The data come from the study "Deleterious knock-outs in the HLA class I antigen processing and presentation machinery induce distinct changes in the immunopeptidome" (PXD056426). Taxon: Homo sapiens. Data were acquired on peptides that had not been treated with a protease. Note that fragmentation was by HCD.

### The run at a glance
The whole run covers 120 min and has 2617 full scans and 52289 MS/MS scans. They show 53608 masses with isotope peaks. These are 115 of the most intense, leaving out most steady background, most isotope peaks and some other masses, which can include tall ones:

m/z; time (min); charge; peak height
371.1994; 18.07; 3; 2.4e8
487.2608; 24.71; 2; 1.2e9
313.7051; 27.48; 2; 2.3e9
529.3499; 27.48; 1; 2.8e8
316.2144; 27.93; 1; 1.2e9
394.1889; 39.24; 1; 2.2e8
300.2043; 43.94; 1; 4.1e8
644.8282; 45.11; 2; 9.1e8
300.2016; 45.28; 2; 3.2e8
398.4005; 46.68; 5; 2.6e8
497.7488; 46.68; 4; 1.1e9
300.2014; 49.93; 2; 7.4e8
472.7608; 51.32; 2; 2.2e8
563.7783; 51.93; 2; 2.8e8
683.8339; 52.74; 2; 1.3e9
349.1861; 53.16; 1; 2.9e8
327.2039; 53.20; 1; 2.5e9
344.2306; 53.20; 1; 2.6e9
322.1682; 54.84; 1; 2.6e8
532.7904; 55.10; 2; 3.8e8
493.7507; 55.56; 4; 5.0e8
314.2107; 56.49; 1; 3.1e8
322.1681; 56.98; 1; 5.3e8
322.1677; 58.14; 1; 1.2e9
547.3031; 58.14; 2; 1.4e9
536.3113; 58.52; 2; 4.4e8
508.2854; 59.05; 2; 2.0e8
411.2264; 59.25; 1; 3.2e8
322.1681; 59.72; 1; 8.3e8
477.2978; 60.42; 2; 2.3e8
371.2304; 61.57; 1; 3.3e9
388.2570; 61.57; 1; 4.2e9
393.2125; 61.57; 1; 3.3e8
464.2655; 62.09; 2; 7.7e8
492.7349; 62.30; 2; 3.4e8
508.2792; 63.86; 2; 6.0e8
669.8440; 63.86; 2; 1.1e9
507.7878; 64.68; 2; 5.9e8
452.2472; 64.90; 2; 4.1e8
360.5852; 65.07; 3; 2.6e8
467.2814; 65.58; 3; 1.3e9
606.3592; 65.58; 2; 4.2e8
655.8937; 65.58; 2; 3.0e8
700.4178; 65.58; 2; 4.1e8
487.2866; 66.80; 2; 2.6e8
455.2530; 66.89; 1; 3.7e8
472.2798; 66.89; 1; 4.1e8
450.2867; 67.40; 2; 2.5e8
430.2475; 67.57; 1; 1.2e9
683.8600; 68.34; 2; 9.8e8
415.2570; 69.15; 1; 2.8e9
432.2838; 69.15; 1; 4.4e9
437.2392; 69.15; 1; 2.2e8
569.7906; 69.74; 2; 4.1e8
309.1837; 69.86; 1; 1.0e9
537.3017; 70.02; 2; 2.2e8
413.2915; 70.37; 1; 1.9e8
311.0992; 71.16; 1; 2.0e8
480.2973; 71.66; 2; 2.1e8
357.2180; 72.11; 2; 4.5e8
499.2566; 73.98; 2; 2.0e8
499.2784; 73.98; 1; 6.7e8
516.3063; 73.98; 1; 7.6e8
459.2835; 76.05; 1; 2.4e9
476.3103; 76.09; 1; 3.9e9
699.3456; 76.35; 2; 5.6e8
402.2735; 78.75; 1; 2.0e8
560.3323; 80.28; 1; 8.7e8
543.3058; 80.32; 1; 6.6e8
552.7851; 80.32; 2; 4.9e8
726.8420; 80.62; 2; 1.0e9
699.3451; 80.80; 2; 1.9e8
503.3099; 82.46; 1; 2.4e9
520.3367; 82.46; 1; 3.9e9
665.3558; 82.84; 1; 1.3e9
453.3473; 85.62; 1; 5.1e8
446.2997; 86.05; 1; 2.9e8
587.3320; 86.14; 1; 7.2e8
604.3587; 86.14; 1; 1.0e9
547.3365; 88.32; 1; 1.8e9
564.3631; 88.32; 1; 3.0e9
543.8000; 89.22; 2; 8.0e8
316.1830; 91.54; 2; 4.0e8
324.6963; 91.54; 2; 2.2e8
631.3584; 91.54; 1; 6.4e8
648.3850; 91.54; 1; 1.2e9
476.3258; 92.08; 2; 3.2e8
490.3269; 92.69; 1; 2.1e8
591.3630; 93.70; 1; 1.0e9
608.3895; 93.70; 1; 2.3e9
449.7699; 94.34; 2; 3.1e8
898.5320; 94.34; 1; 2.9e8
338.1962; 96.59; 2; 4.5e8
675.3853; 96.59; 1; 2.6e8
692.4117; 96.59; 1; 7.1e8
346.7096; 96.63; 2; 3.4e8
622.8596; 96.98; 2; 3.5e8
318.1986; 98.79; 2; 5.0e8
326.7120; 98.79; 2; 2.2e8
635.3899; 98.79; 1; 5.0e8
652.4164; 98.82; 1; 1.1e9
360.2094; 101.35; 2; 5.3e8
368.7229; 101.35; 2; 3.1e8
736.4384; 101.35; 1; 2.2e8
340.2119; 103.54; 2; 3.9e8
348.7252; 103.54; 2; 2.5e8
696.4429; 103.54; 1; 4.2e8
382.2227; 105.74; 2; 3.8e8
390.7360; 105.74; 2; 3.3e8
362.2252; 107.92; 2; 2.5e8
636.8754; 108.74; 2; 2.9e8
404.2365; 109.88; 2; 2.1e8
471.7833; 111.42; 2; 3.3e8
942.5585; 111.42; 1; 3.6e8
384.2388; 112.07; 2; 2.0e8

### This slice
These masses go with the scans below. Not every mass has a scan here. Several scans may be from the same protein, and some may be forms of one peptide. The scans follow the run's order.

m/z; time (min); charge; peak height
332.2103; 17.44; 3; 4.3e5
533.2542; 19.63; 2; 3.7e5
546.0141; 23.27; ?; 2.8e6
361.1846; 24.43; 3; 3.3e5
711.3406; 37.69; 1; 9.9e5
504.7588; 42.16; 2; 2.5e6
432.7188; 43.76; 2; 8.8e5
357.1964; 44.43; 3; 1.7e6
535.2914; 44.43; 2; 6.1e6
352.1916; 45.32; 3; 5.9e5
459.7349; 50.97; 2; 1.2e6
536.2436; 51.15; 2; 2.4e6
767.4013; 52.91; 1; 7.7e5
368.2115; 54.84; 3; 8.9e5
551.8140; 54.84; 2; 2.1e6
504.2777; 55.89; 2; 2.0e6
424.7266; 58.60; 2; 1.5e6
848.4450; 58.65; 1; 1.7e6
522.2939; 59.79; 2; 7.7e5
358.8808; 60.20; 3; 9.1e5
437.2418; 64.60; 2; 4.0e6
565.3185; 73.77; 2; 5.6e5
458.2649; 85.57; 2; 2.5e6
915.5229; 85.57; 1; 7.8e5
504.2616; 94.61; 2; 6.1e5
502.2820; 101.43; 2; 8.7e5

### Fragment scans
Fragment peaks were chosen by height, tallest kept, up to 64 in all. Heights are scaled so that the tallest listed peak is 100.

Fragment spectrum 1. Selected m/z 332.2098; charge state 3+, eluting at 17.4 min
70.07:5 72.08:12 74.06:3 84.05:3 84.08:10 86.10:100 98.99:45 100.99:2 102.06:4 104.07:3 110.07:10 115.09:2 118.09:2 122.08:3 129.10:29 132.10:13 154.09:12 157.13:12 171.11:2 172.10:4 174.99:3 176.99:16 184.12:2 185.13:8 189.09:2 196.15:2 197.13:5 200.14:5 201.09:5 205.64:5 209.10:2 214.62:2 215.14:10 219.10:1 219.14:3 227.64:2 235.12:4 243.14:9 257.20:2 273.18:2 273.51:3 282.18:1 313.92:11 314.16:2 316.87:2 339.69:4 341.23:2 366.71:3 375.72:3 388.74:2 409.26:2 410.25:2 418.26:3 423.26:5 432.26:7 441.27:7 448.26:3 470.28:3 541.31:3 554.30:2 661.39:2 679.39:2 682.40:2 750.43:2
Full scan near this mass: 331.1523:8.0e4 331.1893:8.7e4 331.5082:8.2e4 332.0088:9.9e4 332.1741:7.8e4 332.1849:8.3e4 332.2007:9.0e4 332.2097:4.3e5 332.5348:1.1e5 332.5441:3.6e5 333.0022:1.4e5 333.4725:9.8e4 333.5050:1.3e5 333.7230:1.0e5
Labelled peaks: 70.07 = Imm-P; 74.06 = Imm-T; 84.08 = Imm-K-17; 86.10 = Imm-L/I; 110.07 = Imm-H; 132.10 = y1; 157.13 = a2; 185.13 = b2; 219.14 = y2; 388.74 = b7^2+; 423.26 = b8-18^2+; 432.26 = b8^2+; 441.27 = y8^2+; 554.30 = y5; 682.40 = y6
Putative peptide: LAKKPHTSL
Estimated confidence: strong, 90%
Source protein: Phosphatidylinositol-binding clathrin assembly protein (PICALM, Q13492)

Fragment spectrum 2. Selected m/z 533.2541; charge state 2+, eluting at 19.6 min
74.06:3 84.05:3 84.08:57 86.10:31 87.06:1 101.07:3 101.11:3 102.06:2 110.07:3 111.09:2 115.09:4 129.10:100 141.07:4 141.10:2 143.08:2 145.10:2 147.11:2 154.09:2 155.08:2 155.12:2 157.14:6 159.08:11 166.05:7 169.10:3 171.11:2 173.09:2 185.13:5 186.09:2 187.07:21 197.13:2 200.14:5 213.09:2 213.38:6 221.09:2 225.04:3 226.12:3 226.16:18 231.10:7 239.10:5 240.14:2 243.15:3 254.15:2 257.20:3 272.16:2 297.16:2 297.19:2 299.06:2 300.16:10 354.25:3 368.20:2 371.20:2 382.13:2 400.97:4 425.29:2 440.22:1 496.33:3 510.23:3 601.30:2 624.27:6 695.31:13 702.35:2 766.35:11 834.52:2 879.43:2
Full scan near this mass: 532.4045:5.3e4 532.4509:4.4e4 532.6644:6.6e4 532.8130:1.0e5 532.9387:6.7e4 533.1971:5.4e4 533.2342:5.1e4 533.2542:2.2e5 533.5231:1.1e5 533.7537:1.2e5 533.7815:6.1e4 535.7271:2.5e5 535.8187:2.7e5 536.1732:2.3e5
Labelled peaks: 84.05 = Imm-E-18; 84.08 = Imm-K-17; 86.10 = Imm-L/I; 87.06 = Imm-N; 101.11 = Imm-K; 102.06 = Imm-E; 159.08 = a2; 166.05 = y1; 187.07 = b2; 231.10 = y2-64; 272.16 = a3; 300.16 = b3; 371.20 = b4; 382.13 = y3; 440.22 = y8^2+; 510.23 = y4; 624.27 = y5; 695.31 = y6; 702.35 = y7-64; 766.35 = y7; 879.43 = y8
Putative peptide: GELAANKSEM(ox)
Estimated confidence: very strong, 99%
Source protein: Melanoma-associated antigen D1 (MAGED1, Q9Y5V3)

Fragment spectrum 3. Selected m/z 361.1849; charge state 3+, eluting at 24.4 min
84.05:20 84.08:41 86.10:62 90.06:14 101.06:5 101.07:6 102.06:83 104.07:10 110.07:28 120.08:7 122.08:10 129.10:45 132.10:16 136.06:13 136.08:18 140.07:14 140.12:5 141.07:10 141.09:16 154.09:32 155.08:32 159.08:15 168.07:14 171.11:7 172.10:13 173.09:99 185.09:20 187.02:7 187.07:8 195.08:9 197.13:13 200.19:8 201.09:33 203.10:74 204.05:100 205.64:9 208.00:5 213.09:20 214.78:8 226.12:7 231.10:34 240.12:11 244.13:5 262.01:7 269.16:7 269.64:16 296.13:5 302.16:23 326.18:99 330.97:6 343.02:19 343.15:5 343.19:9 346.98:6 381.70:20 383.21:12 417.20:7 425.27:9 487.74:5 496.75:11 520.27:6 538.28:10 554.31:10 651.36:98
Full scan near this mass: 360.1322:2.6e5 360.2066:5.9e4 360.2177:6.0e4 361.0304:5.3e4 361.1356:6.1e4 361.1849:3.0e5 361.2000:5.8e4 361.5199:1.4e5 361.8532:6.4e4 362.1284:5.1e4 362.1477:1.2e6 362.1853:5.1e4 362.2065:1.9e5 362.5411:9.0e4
Labelled peaks: 84.05 = Imm-E-18; 86.10 = Imm-L/I; 102.06 = Imm-E; 110.07 = Imm-H; 132.10 = y1; 173.09 = a2; 201.09 = b2; 269.16 = y2; 326.18 = y5^2+; 381.70 = y6-18^2+; 383.21 = internal PER; 425.27 = y3; 496.75 = y8-18^2+; 520.27 = internal PERH; 554.31 = y4; 651.36 = y5
Putative peptide: AETEPERHL
Estimated confidence: very strong, 99%
Source protein: Homeobox protein Nkx-3.1 (NKX3-1, Q99801)

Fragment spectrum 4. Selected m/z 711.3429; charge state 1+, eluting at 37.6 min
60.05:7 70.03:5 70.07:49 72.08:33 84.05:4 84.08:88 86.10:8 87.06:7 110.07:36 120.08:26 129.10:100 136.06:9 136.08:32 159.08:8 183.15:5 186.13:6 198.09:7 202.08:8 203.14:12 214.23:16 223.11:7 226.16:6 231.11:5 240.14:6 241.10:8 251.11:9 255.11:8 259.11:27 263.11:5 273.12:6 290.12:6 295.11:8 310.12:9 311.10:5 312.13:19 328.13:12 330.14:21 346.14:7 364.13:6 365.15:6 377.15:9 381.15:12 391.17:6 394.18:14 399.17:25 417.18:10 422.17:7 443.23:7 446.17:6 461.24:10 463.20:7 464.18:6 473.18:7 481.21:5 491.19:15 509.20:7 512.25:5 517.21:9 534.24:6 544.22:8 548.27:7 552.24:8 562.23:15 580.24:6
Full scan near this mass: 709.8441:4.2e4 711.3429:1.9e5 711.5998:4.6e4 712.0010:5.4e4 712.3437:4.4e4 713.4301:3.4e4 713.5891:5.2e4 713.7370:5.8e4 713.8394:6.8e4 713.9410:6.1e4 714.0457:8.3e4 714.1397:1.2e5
Labelled peaks: 60.05 = Imm-S; 86.10 = Imm-L/I; 136.08 = Imm-Y; 203.14 = y2; 223.11 = a2; 251.11 = b2; 365.15 = b4; 394.18 = a5; 422.17 = b5; 443.23 = y6-18; 461.24 = y6; 481.21 = a6; 491.19 = b6-18; 509.20 = b6; 548.27 = y7; 552.24 = a7; 562.23 = b7-18; 580.24 = b7
Putative peptide: YSGGGSAL
Estimated confidence: strong, 90%
Source protein: Polypeptide N-acetylgalactosaminyltransferase 2 (GALNT2, Q10471)

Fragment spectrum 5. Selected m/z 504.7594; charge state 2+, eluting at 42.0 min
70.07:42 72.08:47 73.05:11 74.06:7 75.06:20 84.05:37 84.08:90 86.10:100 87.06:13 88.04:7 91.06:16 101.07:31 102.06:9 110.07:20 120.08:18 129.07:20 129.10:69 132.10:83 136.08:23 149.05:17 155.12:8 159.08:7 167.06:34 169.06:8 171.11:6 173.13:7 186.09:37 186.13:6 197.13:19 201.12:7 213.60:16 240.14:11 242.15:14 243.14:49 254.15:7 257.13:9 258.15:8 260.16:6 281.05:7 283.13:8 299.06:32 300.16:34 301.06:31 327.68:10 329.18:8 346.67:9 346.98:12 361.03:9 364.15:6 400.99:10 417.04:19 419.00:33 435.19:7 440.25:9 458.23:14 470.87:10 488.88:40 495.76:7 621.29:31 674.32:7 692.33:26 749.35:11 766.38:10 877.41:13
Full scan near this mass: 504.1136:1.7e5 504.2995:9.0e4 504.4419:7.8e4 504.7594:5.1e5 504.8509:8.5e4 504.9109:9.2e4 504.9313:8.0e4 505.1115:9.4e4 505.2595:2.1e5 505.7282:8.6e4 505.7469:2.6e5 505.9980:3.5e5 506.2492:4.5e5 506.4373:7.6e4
Labelled peaks: 84.05 = Imm-E-18; 84.08 = Imm-K-17; 86.10 = Imm-L/I; 101.07 = Imm-Q; 102.06 = Imm-E; 132.10 = y1; 136.08 = Imm-Y; 240.14 = b2-18; 242.15 = y2-18; 243.14 = y2-17; 257.13 = internal AGQ; 258.15 = b2; 260.16 = y2; 300.16 = y3-17; 329.18 = b3; 346.67 = b6^2+; 364.15 = internal AEY; 435.19 = internal AEYA; 458.23 = b4; 621.29 = b5; 674.32 = b6-18; 692.33 = b6; 749.35 = b7; 877.41 = b8
Putative peptide: KEAEYAGQL
Estimated confidence: very strong, 99%
Source protein: Ski-like protein (SKIL, P12757)

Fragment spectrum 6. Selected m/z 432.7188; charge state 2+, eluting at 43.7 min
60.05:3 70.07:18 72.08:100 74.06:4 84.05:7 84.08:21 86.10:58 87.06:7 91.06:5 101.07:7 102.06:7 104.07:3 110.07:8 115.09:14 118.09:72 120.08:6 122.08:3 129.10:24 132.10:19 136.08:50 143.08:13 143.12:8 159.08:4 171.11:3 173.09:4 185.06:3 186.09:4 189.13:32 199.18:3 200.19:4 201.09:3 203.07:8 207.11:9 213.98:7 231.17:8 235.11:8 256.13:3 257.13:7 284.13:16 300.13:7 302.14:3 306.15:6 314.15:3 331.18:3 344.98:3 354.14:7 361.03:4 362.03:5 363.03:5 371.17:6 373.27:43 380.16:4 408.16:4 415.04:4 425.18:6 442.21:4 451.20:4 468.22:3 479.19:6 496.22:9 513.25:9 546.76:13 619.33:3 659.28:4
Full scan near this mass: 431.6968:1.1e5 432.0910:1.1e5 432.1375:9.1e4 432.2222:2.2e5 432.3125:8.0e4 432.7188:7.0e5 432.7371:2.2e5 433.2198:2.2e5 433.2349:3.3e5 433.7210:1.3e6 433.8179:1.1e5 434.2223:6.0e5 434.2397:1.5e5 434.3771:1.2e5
Labelled peaks: 72.08 = Imm-V; 84.05 = Imm-Q-17; 87.06 = Imm-N; 101.07 = Imm-Q; 115.09 = a2; 118.09 = y1; 136.08 = Imm-Y; 143.08 = b2; 171.11 = y2-18; 186.09 = internal AN; 189.13 = y2; 207.11 = internal AY-28; 235.11 = internal AY; 257.13 = b3; 300.13 = internal NGQ; 306.15 = internal AYA; 314.15 = b4; 371.17 = internal ANGQ; 425.18 = b5-17; 442.21 = b5; 496.22 = b6-17; 513.25 = b6; 659.28 = b7-17
Putative peptide: AANGQAYAV
Estimated confidence: very strong, 99%
Source protein: Pleckstrin homology domain-containing family B member 2 (PLEKHB2, Q96CS7)

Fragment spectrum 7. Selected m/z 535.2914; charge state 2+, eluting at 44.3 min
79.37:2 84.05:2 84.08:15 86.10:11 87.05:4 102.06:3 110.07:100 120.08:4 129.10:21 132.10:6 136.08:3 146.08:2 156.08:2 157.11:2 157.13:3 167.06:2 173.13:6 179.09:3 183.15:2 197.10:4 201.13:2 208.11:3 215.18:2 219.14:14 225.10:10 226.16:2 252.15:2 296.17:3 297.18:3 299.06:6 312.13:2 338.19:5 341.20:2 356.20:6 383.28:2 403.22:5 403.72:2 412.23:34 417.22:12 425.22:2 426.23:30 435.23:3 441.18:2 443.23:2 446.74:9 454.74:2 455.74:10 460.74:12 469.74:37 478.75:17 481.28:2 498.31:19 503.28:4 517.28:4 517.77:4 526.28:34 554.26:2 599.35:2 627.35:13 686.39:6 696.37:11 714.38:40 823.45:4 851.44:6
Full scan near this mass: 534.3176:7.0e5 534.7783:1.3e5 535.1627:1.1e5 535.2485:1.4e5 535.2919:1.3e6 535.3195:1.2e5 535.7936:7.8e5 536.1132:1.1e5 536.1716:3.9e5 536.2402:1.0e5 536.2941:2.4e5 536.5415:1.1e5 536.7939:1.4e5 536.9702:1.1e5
Labelled peaks: 84.05 = Imm-E-18; 86.10 = Imm-L/I; 102.06 = Imm-E; 110.07 = Imm-H; 132.10 = y1; 197.10 = internal SH-28; 201.13 = y2-18; 219.14 = y2; 225.10 = internal SH; 312.13 = internal SHS; 338.19 = y3-18; 356.20 = y3; 383.28 = b3; 417.22 = b7-18^2+; 425.22 = y4-18; 426.23 = b7^2+; 441.18 = internal ESHS; 443.23 = y4; 460.74 = b8-18^2+; 469.74 = b8^2+; 481.28 = b4-17; 498.31 = b4; 526.28 = prec-18^2+; 554.26 = y5-18; 599.35 = a5; 627.35 = b5; 686.39 = a6; 696.37 = b6-18; 714.38 = b6; 823.45 = a7; 851.44 = b7
Putative peptide: RILDESHSI
Estimated confidence: very strong, 99%
Source protein: Chromodomain-helicase-DNA-binding protein 8 (CHD8, Q9HCK8)

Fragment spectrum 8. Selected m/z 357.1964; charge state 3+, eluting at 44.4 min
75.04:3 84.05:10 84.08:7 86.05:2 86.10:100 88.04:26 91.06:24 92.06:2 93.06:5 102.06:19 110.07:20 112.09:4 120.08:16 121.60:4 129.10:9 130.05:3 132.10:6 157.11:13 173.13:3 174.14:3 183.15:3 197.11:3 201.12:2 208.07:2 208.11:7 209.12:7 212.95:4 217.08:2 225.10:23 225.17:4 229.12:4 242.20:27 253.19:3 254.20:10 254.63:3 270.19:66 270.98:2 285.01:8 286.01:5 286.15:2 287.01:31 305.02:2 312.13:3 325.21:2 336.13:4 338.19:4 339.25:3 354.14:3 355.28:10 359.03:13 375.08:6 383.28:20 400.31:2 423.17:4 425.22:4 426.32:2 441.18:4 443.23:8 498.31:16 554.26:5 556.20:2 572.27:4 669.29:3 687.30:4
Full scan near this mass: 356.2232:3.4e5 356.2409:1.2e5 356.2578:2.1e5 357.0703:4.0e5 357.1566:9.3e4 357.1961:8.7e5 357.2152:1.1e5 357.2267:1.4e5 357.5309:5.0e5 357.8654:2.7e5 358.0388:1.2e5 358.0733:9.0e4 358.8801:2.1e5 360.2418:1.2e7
The same neutral mass as scan 7, at another charge and at about the same time. Shared peaks include scan 7's b3, b4, y1 and y4.
Labelled peaks: 84.05 = Imm-E-18; 86.10 = Imm-L/I; 88.04 = Imm-D; 102.06 = Imm-E; 110.07 = Imm-H; 112.09 = Imm-R-17; 132.10 = y1; 197.11 = internal SH-28; 201.12 = y2-18; 217.08 = internal ES; 225.10 = internal SH; 229.12 = internal LD; 242.20 = a2; 270.19 = b2; 312.13 = internal SHS; 336.13 = internal ESH-18; 338.19 = y3-18; 354.14 = internal ESH; 355.28 = a3; 383.28 = b3; 425.22 = y4-18; 441.18 = internal ESHS; 443.23 = y4; 498.31 = b4; 554.26 = y5-18; 572.27 = y5; 669.29 = y6-18; 687.30 = y6
Putative peptide: RILDESHSI
Estimated confidence: very strong, 99%
Source protein: Chromodomain-helicase-DNA-binding protein 8 (CHD8, Q9HCK8)

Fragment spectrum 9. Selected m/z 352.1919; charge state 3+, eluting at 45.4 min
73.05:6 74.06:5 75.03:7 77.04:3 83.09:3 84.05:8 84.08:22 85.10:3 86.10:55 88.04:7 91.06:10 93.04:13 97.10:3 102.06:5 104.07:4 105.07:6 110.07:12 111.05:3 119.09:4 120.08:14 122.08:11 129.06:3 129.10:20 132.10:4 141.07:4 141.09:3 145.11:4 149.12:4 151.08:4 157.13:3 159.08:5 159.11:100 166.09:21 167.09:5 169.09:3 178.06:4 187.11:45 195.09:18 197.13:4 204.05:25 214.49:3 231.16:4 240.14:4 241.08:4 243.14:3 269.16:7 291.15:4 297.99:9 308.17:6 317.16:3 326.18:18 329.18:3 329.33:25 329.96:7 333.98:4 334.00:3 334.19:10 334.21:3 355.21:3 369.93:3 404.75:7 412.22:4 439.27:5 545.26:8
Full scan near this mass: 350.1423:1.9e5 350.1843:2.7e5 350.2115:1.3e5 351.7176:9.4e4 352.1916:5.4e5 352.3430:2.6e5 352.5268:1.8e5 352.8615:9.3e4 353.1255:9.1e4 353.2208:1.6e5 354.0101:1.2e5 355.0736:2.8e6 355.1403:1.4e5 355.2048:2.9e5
Labelled peaks: 74.06 = Imm-T; 84.05 = Imm-E-18; 84.08 = Imm-K-17; 86.10 = Imm-L/I; 88.04 = Imm-D; 102.06 = Imm-E; 110.07 = Imm-H; 132.10 = y1; 240.14 = b2-18; 269.16 = y2; 308.17 = y3-18; 326.18 = y3; 329.18 = b3; 412.22 = b4-18; 439.27 = y4; 545.26 = b5
Putative peptide: KEATDAIGHL
Estimated confidence: very strong, 99%
Source protein: Interleukin enhancer-binding factor 3 (ILF3, Q12906)

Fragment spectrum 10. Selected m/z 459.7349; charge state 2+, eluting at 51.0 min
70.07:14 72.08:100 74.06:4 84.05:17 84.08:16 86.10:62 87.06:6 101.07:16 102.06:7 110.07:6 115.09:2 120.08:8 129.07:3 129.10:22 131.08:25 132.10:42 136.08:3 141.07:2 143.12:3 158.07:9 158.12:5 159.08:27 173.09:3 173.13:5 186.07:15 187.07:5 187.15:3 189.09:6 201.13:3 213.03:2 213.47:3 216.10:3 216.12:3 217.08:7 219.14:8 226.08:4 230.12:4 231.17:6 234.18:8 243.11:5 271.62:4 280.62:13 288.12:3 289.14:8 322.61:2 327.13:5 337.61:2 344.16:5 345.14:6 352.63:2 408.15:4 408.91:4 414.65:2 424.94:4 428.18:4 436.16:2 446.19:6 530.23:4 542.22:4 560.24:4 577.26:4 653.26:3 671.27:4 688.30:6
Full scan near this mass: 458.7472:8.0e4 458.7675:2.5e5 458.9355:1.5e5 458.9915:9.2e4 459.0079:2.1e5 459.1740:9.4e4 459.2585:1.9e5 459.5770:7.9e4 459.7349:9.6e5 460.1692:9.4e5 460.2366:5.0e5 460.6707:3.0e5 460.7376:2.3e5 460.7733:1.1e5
Labelled peaks: 72.08 = Imm-V; 74.06 = Imm-T; 84.05 = Imm-Q-17; 86.10 = Imm-L/I; 87.06 = Imm-N; 101.07 = Imm-Q; 131.08 = a2; 132.10 = y1; 141.07 = b2-18; 159.08 = b2; 187.07 = internal AD; 189.09 = internal DT-28; 216.10 = internal TN; 217.08 = internal DT; 230.12 = b3; 231.17 = y2; 243.11 = internal NQ; 288.12 = internal ADT; 327.13 = b4-18; 344.16 = internal TNQ; 345.14 = b4; 428.18 = b5-18; 446.19 = b5; 542.22 = b6-18; 560.24 = b6; 671.27 = b7-17; 688.30 = b7
Putative peptide: SAADTNQVL
Estimated confidence: very strong, 99%
Source protein: Activity-dependent neuroprotector homeobox protein 2 (ADNP2, Q6IQ32)

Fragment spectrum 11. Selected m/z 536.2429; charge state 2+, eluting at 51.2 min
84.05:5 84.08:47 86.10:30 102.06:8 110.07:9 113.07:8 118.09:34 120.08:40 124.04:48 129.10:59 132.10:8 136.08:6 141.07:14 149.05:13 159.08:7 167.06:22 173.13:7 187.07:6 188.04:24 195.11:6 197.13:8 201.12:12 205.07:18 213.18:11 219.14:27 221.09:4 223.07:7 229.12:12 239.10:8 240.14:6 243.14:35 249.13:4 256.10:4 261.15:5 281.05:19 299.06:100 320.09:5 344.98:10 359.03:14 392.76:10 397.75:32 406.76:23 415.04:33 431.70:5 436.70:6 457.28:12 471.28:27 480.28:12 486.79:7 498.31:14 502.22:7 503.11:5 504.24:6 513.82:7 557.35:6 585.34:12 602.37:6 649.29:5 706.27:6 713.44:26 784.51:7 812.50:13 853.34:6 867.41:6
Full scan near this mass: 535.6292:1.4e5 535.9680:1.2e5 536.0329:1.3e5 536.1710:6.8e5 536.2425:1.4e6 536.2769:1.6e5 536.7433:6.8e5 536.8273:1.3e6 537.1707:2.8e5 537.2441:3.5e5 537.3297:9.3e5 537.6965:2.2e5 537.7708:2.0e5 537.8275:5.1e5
Labelled peaks: 84.05 = Imm-E-18; 84.08 = Imm-K-17; 102.06 = Imm-E; 118.09 = y1; 120.08 = Imm-F; 141.07 = b2-64; 201.12 = y2-18; 205.07 = b2; 219.14 = y2; 256.10 = b3-64; 320.09 = b3; 504.24 = prec-64^2+; 706.27 = b6; 853.34 = b7; 867.41 = y7
Putative peptide: GM(ox)DEKEFTV
Estimated confidence: very strong, 99%
Source protein: Chromodomain-helicase-DNA-binding protein 8 (CHD8, Q9HCK8)

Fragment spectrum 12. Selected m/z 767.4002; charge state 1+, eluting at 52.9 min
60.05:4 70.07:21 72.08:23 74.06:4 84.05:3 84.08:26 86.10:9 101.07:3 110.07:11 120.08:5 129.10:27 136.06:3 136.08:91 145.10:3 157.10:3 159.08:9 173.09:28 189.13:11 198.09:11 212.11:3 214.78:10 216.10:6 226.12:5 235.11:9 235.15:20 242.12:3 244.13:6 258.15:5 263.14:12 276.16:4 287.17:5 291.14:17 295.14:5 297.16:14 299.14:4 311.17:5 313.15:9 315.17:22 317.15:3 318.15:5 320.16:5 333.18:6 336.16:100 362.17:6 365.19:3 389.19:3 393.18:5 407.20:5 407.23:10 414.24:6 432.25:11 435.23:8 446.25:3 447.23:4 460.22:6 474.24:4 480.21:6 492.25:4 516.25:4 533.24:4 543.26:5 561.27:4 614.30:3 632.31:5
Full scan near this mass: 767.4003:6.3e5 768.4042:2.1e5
Labelled peaks: 60.05 = Imm-S; 72.08 = Imm-V; 74.06 = a1; 129.10 = internal VG-28; 136.08 = Imm-Y; 145.10 = a2; 157.10 = internal VG; 159.08 = internal SA; 173.09 = b2; 189.13 = y2; 198.09 = internal GSA-18; 216.10 = internal GSA; 226.12 = internal VGS-18; 235.11 = internal AY; 235.15 = internal YV-28; 244.13 = internal VGS; 258.15 = y3-18; 263.14 = internal YV; 276.16 = y3; 315.17 = y4-18; 320.16 = internal YVG; 333.18 = y4; 336.16 = b3; 407.20 = internal YVGS; 407.23 = a4; 414.24 = y5-18; 432.25 = y5; 435.23 = b4; 474.24 = b5-18; 492.25 = b5; 561.27 = b6-18; 632.31 = b7-18
Putative peptide: TAYVGSAV
Estimated confidence: very strong, 99%
Source protein: Pleckstrin homology domain-containing family B member 2 (PLEKHB2, Q96CS7)

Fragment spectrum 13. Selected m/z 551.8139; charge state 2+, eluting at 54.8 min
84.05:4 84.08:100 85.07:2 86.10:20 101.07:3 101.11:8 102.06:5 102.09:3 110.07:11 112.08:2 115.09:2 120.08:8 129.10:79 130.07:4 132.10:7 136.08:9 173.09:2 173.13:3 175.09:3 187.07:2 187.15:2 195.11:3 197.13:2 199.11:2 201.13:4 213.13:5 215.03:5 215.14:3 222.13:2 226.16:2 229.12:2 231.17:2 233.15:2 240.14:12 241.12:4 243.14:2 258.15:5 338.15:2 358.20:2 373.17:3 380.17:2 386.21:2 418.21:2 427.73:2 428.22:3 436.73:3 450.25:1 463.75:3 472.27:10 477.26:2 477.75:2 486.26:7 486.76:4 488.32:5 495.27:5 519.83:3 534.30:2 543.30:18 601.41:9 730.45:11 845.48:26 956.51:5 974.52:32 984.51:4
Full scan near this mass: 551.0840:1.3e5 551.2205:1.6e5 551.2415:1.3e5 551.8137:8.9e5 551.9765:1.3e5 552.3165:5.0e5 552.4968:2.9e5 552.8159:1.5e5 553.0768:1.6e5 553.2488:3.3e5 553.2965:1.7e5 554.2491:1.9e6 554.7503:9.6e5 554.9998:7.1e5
Labelled peaks: 84.05 = Imm-E-18; 84.08 = Imm-K-17; 86.10 = Imm-L/I; 101.11 = a1; 102.06 = Imm-E; 132.10 = y1; 231.17 = y2; 240.14 = b2-18; 241.12 = b2-17; 258.15 = b2; 373.17 = b3; 386.21 = b6^2+; 427.73 = b7-18^2+; 428.22 = b7-17^2+; 436.73 = b7^2+; 477.26 = b8-18^2+; 477.75 = b8-17^2+; 486.26 = b8^2+; 486.76 = b8^2+ M+1; 488.32 = y4; 543.30 = prec-17^2+; 601.41 = y5; 730.45 = y6; 845.48 = y7; 956.51 = y8-18; 974.52 = y8
Putative peptide: KEDELRTVL
Estimated confidence: very strong, 99%
Source protein: NAD kinase 2, mitochondrial (NADK2, Q4G0N4)

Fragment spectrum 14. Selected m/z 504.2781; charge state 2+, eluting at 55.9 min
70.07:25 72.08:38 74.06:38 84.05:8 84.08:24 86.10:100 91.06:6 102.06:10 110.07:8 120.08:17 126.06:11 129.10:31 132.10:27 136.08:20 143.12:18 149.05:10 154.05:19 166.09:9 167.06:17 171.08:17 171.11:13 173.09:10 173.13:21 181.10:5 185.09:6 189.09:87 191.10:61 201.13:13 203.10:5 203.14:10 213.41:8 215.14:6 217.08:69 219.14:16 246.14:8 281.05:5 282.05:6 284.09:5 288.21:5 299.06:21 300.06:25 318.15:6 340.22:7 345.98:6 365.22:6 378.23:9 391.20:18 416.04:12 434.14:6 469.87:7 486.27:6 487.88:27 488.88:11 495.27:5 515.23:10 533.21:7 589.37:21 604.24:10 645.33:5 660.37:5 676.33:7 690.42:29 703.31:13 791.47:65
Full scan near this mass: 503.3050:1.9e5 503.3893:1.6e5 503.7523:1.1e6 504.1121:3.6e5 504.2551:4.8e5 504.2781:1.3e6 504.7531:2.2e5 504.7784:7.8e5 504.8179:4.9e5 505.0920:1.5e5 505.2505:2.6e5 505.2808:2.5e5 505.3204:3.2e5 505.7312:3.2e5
Labelled peaks: 74.06 = Imm-T; 84.05 = Imm-E-18; 86.10 = Imm-L/I; 102.06 = Imm-E; 132.10 = y1; 189.09 = a2; 201.13 = y2-18; 217.08 = b2; 219.14 = y2; 495.27 = prec-18^2+; 589.37 = y5; 676.33 = b6; 690.42 = y6; 791.47 = y7
Putative peptide: SETTTRISL
Estimated confidence: very strong, 99%
Source protein: FIGNL1-interacting regulator of recombination and mitosis (FIRRM, Q9NSG2)

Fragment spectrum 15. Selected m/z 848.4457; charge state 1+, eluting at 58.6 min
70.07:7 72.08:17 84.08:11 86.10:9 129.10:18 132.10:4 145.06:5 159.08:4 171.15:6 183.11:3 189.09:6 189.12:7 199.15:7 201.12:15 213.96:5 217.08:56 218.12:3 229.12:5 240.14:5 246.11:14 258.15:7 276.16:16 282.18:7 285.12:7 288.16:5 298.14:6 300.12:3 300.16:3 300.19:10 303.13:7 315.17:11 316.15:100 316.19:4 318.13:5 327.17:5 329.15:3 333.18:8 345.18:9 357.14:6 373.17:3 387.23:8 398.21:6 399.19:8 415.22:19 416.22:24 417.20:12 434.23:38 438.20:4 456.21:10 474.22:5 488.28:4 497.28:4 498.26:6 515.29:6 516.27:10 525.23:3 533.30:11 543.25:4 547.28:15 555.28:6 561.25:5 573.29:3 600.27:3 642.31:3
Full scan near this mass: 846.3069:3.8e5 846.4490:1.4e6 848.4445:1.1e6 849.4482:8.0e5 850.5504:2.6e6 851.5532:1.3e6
Labelled peaks: 72.08 = Imm-V; 86.10 = Imm-L/I; 132.10 = y1; 145.06 = internal GS; 159.08 = internal TG; 171.15 = internal VV-28; 183.11 = internal VT-18; 189.09 = a2; 189.12 = y2; 199.15 = internal VV; 201.12 = internal VT; 217.08 = b2; 229.12 = internal EV; 246.11 = internal TGS; 258.15 = y3-18; 276.16 = y3; 282.18 = internal VVT-18; 288.16 = a3; 300.19 = internal VVT; 303.13 = internal TGSG; 315.17 = y4-18; 316.15 = b3; 333.18 = y4; 345.18 = internal VTGS; 387.23 = a4; 415.22 = b4; 416.22 = y5-18; 434.23 = y5; 488.28 = a5; 498.26 = b5-18; 515.29 = y6-18; 516.27 = b5; 533.30 = y6; 555.28 = b6-18; 573.29 = b6; 642.31 = b7-18
Putative peptide: SEVVTGSGL
Estimated confidence: very strong, 99%
Source protein: Cytoplasmic FMR1-interacting protein 2 (CYFIP2, Q96F07)

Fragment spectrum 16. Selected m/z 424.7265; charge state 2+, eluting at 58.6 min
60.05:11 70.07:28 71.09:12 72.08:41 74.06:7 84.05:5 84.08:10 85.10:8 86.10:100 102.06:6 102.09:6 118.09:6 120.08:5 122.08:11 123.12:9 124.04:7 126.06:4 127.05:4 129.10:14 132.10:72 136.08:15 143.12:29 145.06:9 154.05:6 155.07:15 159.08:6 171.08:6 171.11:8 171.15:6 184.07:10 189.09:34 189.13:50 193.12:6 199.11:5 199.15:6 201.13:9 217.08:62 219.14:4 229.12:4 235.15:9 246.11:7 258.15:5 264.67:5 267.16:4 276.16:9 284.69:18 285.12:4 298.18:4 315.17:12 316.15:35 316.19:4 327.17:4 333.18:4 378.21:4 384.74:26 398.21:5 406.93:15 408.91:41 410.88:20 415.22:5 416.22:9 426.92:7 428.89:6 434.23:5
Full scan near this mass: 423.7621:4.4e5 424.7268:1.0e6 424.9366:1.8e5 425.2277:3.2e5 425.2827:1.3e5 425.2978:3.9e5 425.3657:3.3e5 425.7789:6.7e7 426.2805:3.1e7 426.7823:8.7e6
The same neutral mass as scan 15, at another charge and at about the same time. Recurring here: scan 15's b2, b3, b4, y1, y2, y3, y4 and y5.
Labelled peaks: 60.05 = a1; 72.08 = Imm-V; 74.06 = Imm-T; 84.05 = Imm-E-18; 86.10 = Imm-L/I; 102.06 = Imm-E; 127.05 = internal GS-18; 132.10 = y1; 145.06 = internal GS; 159.08 = internal TG; 171.11 = y2-18; 171.15 = internal VV-28; 189.09 = a2; 189.13 = y2; 199.15 = internal VV; 201.13 = internal VT; 217.08 = b2; 229.12 = internal EV; 246.11 = internal TGS; 258.15 = y3-18; 276.16 = y3; 315.17 = y4-18; 316.15 = b3; 333.18 = y4; 415.22 = b4; 434.23 = y5
Putative peptide: SEVVTGSGL
Estimated confidence: very strong, 98%
Source protein: Cytoplasmic FMR1-interacting protein 2 (CYFIP2, Q96F07)

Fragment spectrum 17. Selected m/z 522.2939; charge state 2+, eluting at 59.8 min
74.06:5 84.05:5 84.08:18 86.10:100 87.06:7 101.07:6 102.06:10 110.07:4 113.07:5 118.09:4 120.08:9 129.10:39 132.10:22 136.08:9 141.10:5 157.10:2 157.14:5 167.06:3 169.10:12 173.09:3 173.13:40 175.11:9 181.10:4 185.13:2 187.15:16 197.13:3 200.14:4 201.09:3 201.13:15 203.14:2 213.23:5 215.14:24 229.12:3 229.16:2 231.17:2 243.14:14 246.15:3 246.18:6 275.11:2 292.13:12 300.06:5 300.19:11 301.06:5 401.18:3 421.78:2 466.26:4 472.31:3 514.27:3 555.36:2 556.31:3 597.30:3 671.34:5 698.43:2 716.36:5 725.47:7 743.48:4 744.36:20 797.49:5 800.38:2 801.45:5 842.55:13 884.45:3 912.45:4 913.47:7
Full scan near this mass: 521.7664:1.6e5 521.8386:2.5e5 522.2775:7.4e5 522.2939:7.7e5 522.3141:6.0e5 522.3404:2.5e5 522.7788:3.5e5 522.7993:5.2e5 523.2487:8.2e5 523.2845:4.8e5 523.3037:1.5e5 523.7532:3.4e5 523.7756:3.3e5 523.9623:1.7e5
Labelled peaks: 84.05 = Imm-E-18; 84.08 = Imm-K-17; 86.10 = Imm-L/I; 87.06 = Imm-N; 102.06 = Imm-E; 132.10 = y1; 215.14 = a2; 229.12 = y2-17; 243.14 = b2; 246.15 = y2; 555.36 = b5; 801.45 = y7; 913.47 = y8-17
Putative peptide: LEAKLNENL
Estimated confidence: very strong, 98%
Source protein: Structural maintenance of chromosomes protein 3 (SMC3, Q9UQE7)
Likely also present: REDITEPAI [z=2] - 203.14 = y2; 300.19 = y3; 401.18 = b3; 514.27 = b4; 744.36 = b6; 912.45 = b8

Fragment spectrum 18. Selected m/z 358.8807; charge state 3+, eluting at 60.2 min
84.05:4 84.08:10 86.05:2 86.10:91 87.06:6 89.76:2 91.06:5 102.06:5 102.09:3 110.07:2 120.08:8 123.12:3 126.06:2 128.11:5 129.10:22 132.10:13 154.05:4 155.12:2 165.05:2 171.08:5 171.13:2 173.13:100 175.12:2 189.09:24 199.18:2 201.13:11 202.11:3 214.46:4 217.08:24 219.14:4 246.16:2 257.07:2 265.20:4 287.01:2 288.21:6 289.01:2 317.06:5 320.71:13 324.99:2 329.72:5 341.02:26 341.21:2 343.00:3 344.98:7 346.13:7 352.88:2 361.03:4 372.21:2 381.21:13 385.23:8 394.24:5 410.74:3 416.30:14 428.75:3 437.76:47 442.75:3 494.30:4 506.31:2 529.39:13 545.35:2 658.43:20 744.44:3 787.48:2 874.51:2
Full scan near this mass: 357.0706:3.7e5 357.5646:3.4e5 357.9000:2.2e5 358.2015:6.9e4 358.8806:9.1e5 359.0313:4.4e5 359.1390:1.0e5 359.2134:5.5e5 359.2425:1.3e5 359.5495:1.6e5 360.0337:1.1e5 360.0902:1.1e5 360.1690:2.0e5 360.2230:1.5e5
Labelled peaks: 84.05 = Imm-E-18; 84.08 = Imm-K-17; 86.10 = Imm-L/I; 102.06 = Imm-E; 132.10 = y1; 173.13 = a2; 189.09 = internal SE-28; 201.13 = b2; 217.08 = internal SE; 265.20 = y4^2+; 288.21 = y2; 320.71 = y5-18^2+; 329.72 = y5^2+; 346.13 = internal SEE; 352.88 = prec-18^3+; 385.23 = y6-18^2+; 394.24 = y6^2+; 416.30 = y3; 428.75 = y7-18^2+; 437.76 = y7^2+; 494.30 = y8^2+; 529.39 = y4; 658.43 = y5; 787.48 = y6; 874.51 = y7
Putative peptide: SLSEEIKRL
Estimated confidence: very strong, 99%
Source protein: Desmoplakin (DSP, P15924)

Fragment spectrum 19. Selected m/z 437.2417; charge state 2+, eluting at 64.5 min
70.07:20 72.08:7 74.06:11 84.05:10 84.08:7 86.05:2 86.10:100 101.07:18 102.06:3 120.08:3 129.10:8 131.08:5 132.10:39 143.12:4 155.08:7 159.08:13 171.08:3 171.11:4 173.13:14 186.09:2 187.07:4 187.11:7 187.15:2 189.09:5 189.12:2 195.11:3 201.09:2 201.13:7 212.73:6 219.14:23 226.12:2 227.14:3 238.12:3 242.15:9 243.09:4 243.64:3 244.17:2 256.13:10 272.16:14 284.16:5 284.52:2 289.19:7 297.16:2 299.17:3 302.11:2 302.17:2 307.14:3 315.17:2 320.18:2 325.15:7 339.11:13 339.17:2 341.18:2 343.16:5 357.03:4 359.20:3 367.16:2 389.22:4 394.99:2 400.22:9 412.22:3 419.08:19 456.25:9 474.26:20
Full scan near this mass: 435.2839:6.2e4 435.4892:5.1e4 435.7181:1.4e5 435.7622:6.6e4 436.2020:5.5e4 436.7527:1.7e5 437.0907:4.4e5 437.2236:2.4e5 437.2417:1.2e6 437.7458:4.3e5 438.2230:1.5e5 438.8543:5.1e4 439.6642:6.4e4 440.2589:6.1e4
Labelled peaks: 70.07 = Imm-P; 74.06 = a1; 84.05 = Imm-Q-17; 86.10 = Imm-L/I; 101.07 = Imm-Q; 131.08 = a2; 132.10 = y1; 143.12 = internal GI-28; 155.08 = internal PG; 159.08 = b2; 171.08 = internal TS-18; 171.11 = internal GI; 189.09 = internal TS; 201.13 = y2-18; 219.14 = y2; 226.12 = internal QP; 238.12 = internal PGT-18; 242.15 = internal IQ; 244.17 = a3; 256.13 = internal PGT; 272.16 = b3; 299.17 = internal GIQ; 302.17 = y3-18; 320.18 = y3; 343.16 = internal PGTS; 359.20 = y4-18; 400.22 = b4; 456.25 = y5-18; 474.26 = y5
Putative peptide: TGIQPGTSL
Estimated confidence: very strong, 99%
Source protein: CAAX prenyl protease 2 (RCE1, Q9Y256)

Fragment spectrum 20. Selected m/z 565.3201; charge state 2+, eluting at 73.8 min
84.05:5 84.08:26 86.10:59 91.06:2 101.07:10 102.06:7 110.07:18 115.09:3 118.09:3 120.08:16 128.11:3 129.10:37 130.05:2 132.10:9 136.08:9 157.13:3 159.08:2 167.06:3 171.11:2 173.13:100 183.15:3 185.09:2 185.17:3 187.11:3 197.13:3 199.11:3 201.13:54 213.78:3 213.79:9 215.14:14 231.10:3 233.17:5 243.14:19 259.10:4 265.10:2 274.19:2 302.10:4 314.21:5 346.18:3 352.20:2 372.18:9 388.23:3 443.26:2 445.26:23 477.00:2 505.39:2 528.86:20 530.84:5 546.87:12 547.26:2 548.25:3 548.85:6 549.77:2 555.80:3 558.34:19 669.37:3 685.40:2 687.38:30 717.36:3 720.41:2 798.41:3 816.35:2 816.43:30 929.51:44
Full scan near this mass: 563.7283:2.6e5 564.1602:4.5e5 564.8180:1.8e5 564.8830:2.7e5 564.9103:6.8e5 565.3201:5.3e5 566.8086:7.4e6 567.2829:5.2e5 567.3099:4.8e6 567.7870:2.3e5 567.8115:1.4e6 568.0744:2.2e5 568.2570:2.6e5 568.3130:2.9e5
Labelled peaks: 84.05 = Imm-E-18; 86.10 = Imm-L/I; 102.06 = Imm-E; 118.09 = y1; 171.11 = internal IG; 173.13 = a2; 201.13 = b2; 215.14 = internal LE-28; 231.10 = internal EE-28; 243.14 = internal LE; 259.10 = internal EE; 274.19 = y2; 314.21 = b3; 372.18 = internal LEE; 388.23 = y3; 443.26 = b4; 445.26 = y4; 558.34 = y5; 669.37 = y6-18; 687.38 = y6; 798.41 = y7-18; 816.43 = y7; 929.51 = y8
Putative peptide: TVLEEIGNRV
Estimated confidence: very strong, 99%
Source protein: G2/mitotic-specific cyclin-B2 (CCNB2, O95067)

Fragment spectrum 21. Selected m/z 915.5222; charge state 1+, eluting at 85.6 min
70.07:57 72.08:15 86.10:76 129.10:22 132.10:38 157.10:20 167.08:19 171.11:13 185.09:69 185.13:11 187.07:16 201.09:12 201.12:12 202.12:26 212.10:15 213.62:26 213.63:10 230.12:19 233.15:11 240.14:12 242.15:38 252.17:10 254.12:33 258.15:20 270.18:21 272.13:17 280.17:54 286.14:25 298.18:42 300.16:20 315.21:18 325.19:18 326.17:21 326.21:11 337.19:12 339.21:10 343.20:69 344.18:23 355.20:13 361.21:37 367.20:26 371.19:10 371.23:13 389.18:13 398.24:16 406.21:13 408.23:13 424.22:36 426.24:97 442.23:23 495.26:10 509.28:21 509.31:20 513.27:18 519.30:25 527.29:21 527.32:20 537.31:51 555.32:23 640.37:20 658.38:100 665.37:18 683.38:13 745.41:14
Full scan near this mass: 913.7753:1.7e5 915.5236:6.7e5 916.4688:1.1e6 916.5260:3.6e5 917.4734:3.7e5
Labelled peaks: 70.07 = Imm-P; 86.10 = Imm-L/I; 132.10 = y1; 171.11 = b2; 233.15 = y2; 254.12 = internal SPS-18; 258.15 = b3; 272.13 = internal SPS; 280.17 = internal LSP-18; 298.18 = internal LSP; 337.19 = b4-18; 343.20 = y3-18; 355.20 = b4; 361.21 = y3; 424.22 = b5-18; 426.24 = internal PSIQ; 442.23 = b5; 527.29 = internal PSIQT; 527.32 = a6; 537.31 = b6-18; 555.32 = b6; 640.37 = y6-18; 658.38 = y6; 665.37 = b7-18; 683.38 = b7; 745.41 = y7
Putative peptide: GLSPSIQTL
Estimated confidence: very strong, 99%
Source protein: Serine/threonine-protein phosphatase 4 catalytic subunit (PPP4C, P60510)

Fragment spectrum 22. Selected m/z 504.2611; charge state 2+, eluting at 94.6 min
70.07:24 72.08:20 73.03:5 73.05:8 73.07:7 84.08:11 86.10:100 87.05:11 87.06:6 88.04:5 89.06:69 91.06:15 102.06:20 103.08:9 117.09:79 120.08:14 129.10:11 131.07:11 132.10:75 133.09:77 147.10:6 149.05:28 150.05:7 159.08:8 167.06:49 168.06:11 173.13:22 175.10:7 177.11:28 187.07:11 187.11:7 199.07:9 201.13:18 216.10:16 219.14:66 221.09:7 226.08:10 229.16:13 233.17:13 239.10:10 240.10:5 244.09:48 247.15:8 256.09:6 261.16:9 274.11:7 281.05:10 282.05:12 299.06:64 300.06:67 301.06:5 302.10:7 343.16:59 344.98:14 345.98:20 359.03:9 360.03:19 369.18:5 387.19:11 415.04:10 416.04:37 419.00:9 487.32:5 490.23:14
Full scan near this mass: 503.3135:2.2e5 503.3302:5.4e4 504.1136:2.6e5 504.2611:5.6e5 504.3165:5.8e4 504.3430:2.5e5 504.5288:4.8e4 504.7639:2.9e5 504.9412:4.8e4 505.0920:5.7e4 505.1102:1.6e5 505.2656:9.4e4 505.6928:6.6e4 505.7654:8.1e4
Labelled peaks: 72.08 = Imm-V; 86.10 = Imm-L/I; 87.06 = a1; 102.06 = Imm-E; 120.08 = Imm-F; 132.10 = y1; 201.13 = y2-18; 216.10 = a2; 219.14 = y2; 226.08 = b2-18; 244.09 = b2; 256.09 = internal GES-18; 274.11 = internal GES; 343.16 = b3; 387.19 = y4-18; 490.23 = b4
Putative peptide: NEVFIGESL
Estimated confidence: very strong, 99%
Source protein: NAD kinase 2, mitochondrial (NADK2, Q4G0N4)

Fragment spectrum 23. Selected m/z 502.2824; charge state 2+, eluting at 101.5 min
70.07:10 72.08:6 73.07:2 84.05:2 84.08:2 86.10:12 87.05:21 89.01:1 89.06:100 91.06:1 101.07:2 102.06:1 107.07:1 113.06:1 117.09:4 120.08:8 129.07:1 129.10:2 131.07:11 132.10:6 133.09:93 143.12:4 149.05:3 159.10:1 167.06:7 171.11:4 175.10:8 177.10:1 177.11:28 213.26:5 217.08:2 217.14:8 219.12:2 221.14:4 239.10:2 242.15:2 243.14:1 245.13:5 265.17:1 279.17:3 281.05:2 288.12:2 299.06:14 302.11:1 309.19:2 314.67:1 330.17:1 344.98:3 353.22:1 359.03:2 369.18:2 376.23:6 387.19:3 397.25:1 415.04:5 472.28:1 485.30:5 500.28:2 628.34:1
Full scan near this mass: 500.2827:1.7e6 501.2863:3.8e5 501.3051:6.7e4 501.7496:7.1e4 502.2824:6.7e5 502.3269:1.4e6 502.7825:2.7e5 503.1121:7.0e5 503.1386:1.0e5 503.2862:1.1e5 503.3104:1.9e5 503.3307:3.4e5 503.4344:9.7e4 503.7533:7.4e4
Labelled peaks: 70.07 = Imm-P; 72.08 = Imm-V; 84.05 = Imm-E-18; 86.10 = Imm-L/I; 101.07 = Imm-Q; 102.06 = Imm-E; 120.08 = Imm-F; 132.10 = y1; 143.12 = a2; 171.11 = b2; 279.17 = y2; 369.18 = b4-18; 376.23 = y3; 387.19 = b4; 472.28 = a5; 500.28 = b5; 628.34 = b6
Putative peptide: VASEIQPFL
Estimated confidence: very strong, 99%
Source protein: Desmoplakin (DSP, P15924)

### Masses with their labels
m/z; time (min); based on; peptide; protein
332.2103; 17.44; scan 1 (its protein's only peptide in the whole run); LAKKPHTSL; PICALM (rests on one peptide)
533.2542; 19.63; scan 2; GELAANKSEM(ox); MAGED1
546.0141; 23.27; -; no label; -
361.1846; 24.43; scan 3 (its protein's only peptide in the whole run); AETEPERHL; NKX3-1 (rests on one peptide)
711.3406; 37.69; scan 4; YSGGGSAL; GALNT2
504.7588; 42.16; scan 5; KEAEYAGQL; SKIL
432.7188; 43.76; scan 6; AANGQAYAV; PLEKHB2
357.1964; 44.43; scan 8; RILDESHSI; CHD8
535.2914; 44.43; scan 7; RILDESHSI; CHD8
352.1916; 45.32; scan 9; KEATDAIGHL; ILF3
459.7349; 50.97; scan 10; SAADTNQVL; ADNP2
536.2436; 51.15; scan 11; GM(ox)DEKEFTV; CHD8
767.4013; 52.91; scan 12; TAYVGSAV; PLEKHB2
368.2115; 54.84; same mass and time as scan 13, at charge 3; KEDELRTVL; NADK2
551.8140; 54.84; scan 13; KEDELRTVL; NADK2
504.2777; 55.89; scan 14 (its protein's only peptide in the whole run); SETTTRISL; FIRRM (rests on one peptide)
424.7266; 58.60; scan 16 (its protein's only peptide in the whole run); SEVVTGSGL; CYFIP2 (rests on one peptide)
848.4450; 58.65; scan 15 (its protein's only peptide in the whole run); SEVVTGSGL; CYFIP2 (rests on one peptide)
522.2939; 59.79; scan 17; LEAKLNENL; SMC3
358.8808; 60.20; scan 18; SLSEEIKRL; DSP
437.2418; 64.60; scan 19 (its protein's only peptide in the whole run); TGIQPGTSL; RCE1 (rests on one peptide)
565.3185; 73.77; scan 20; TVLEEIGNRV; CCNB2
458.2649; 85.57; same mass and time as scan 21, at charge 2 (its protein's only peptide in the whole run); GLSPSIQTL; PPP4C (rests on one peptide)
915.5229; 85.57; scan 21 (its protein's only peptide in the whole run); GLSPSIQTL; PPP4C (rests on one peptide)
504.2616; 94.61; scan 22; NEVFIGESL; NADK2
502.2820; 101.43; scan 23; VASEIQPFL; DSP

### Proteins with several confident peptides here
- Scans 6 and 12: 2 peptides of Pleckstrin homology domain-containing family B member 2 (PLEKHB2, Q96CS7). These scans cover residues 111-118 and 162-170 of its 222 residues.
- Scans 7, 8 and 11: 2 peptides of Chromodomain-helicase-DNA-binding protein 8 (CHD8, Q9HCK8). These scans cover residues 728-736 and 2245-2253 of its 2581 residues.
- Scans 13 and 22: 2 peptides of NAD kinase 2, mitochondrial (NADK2, Q4G0N4). These scans cover residues 276-284 and 431-439 of its 442 residues.
- Scans 18 and 23: 2 peptides of Desmoplakin (DSP, P15924). These scans cover residues 1404-1412 and 2004-2012 of its 2871 residues.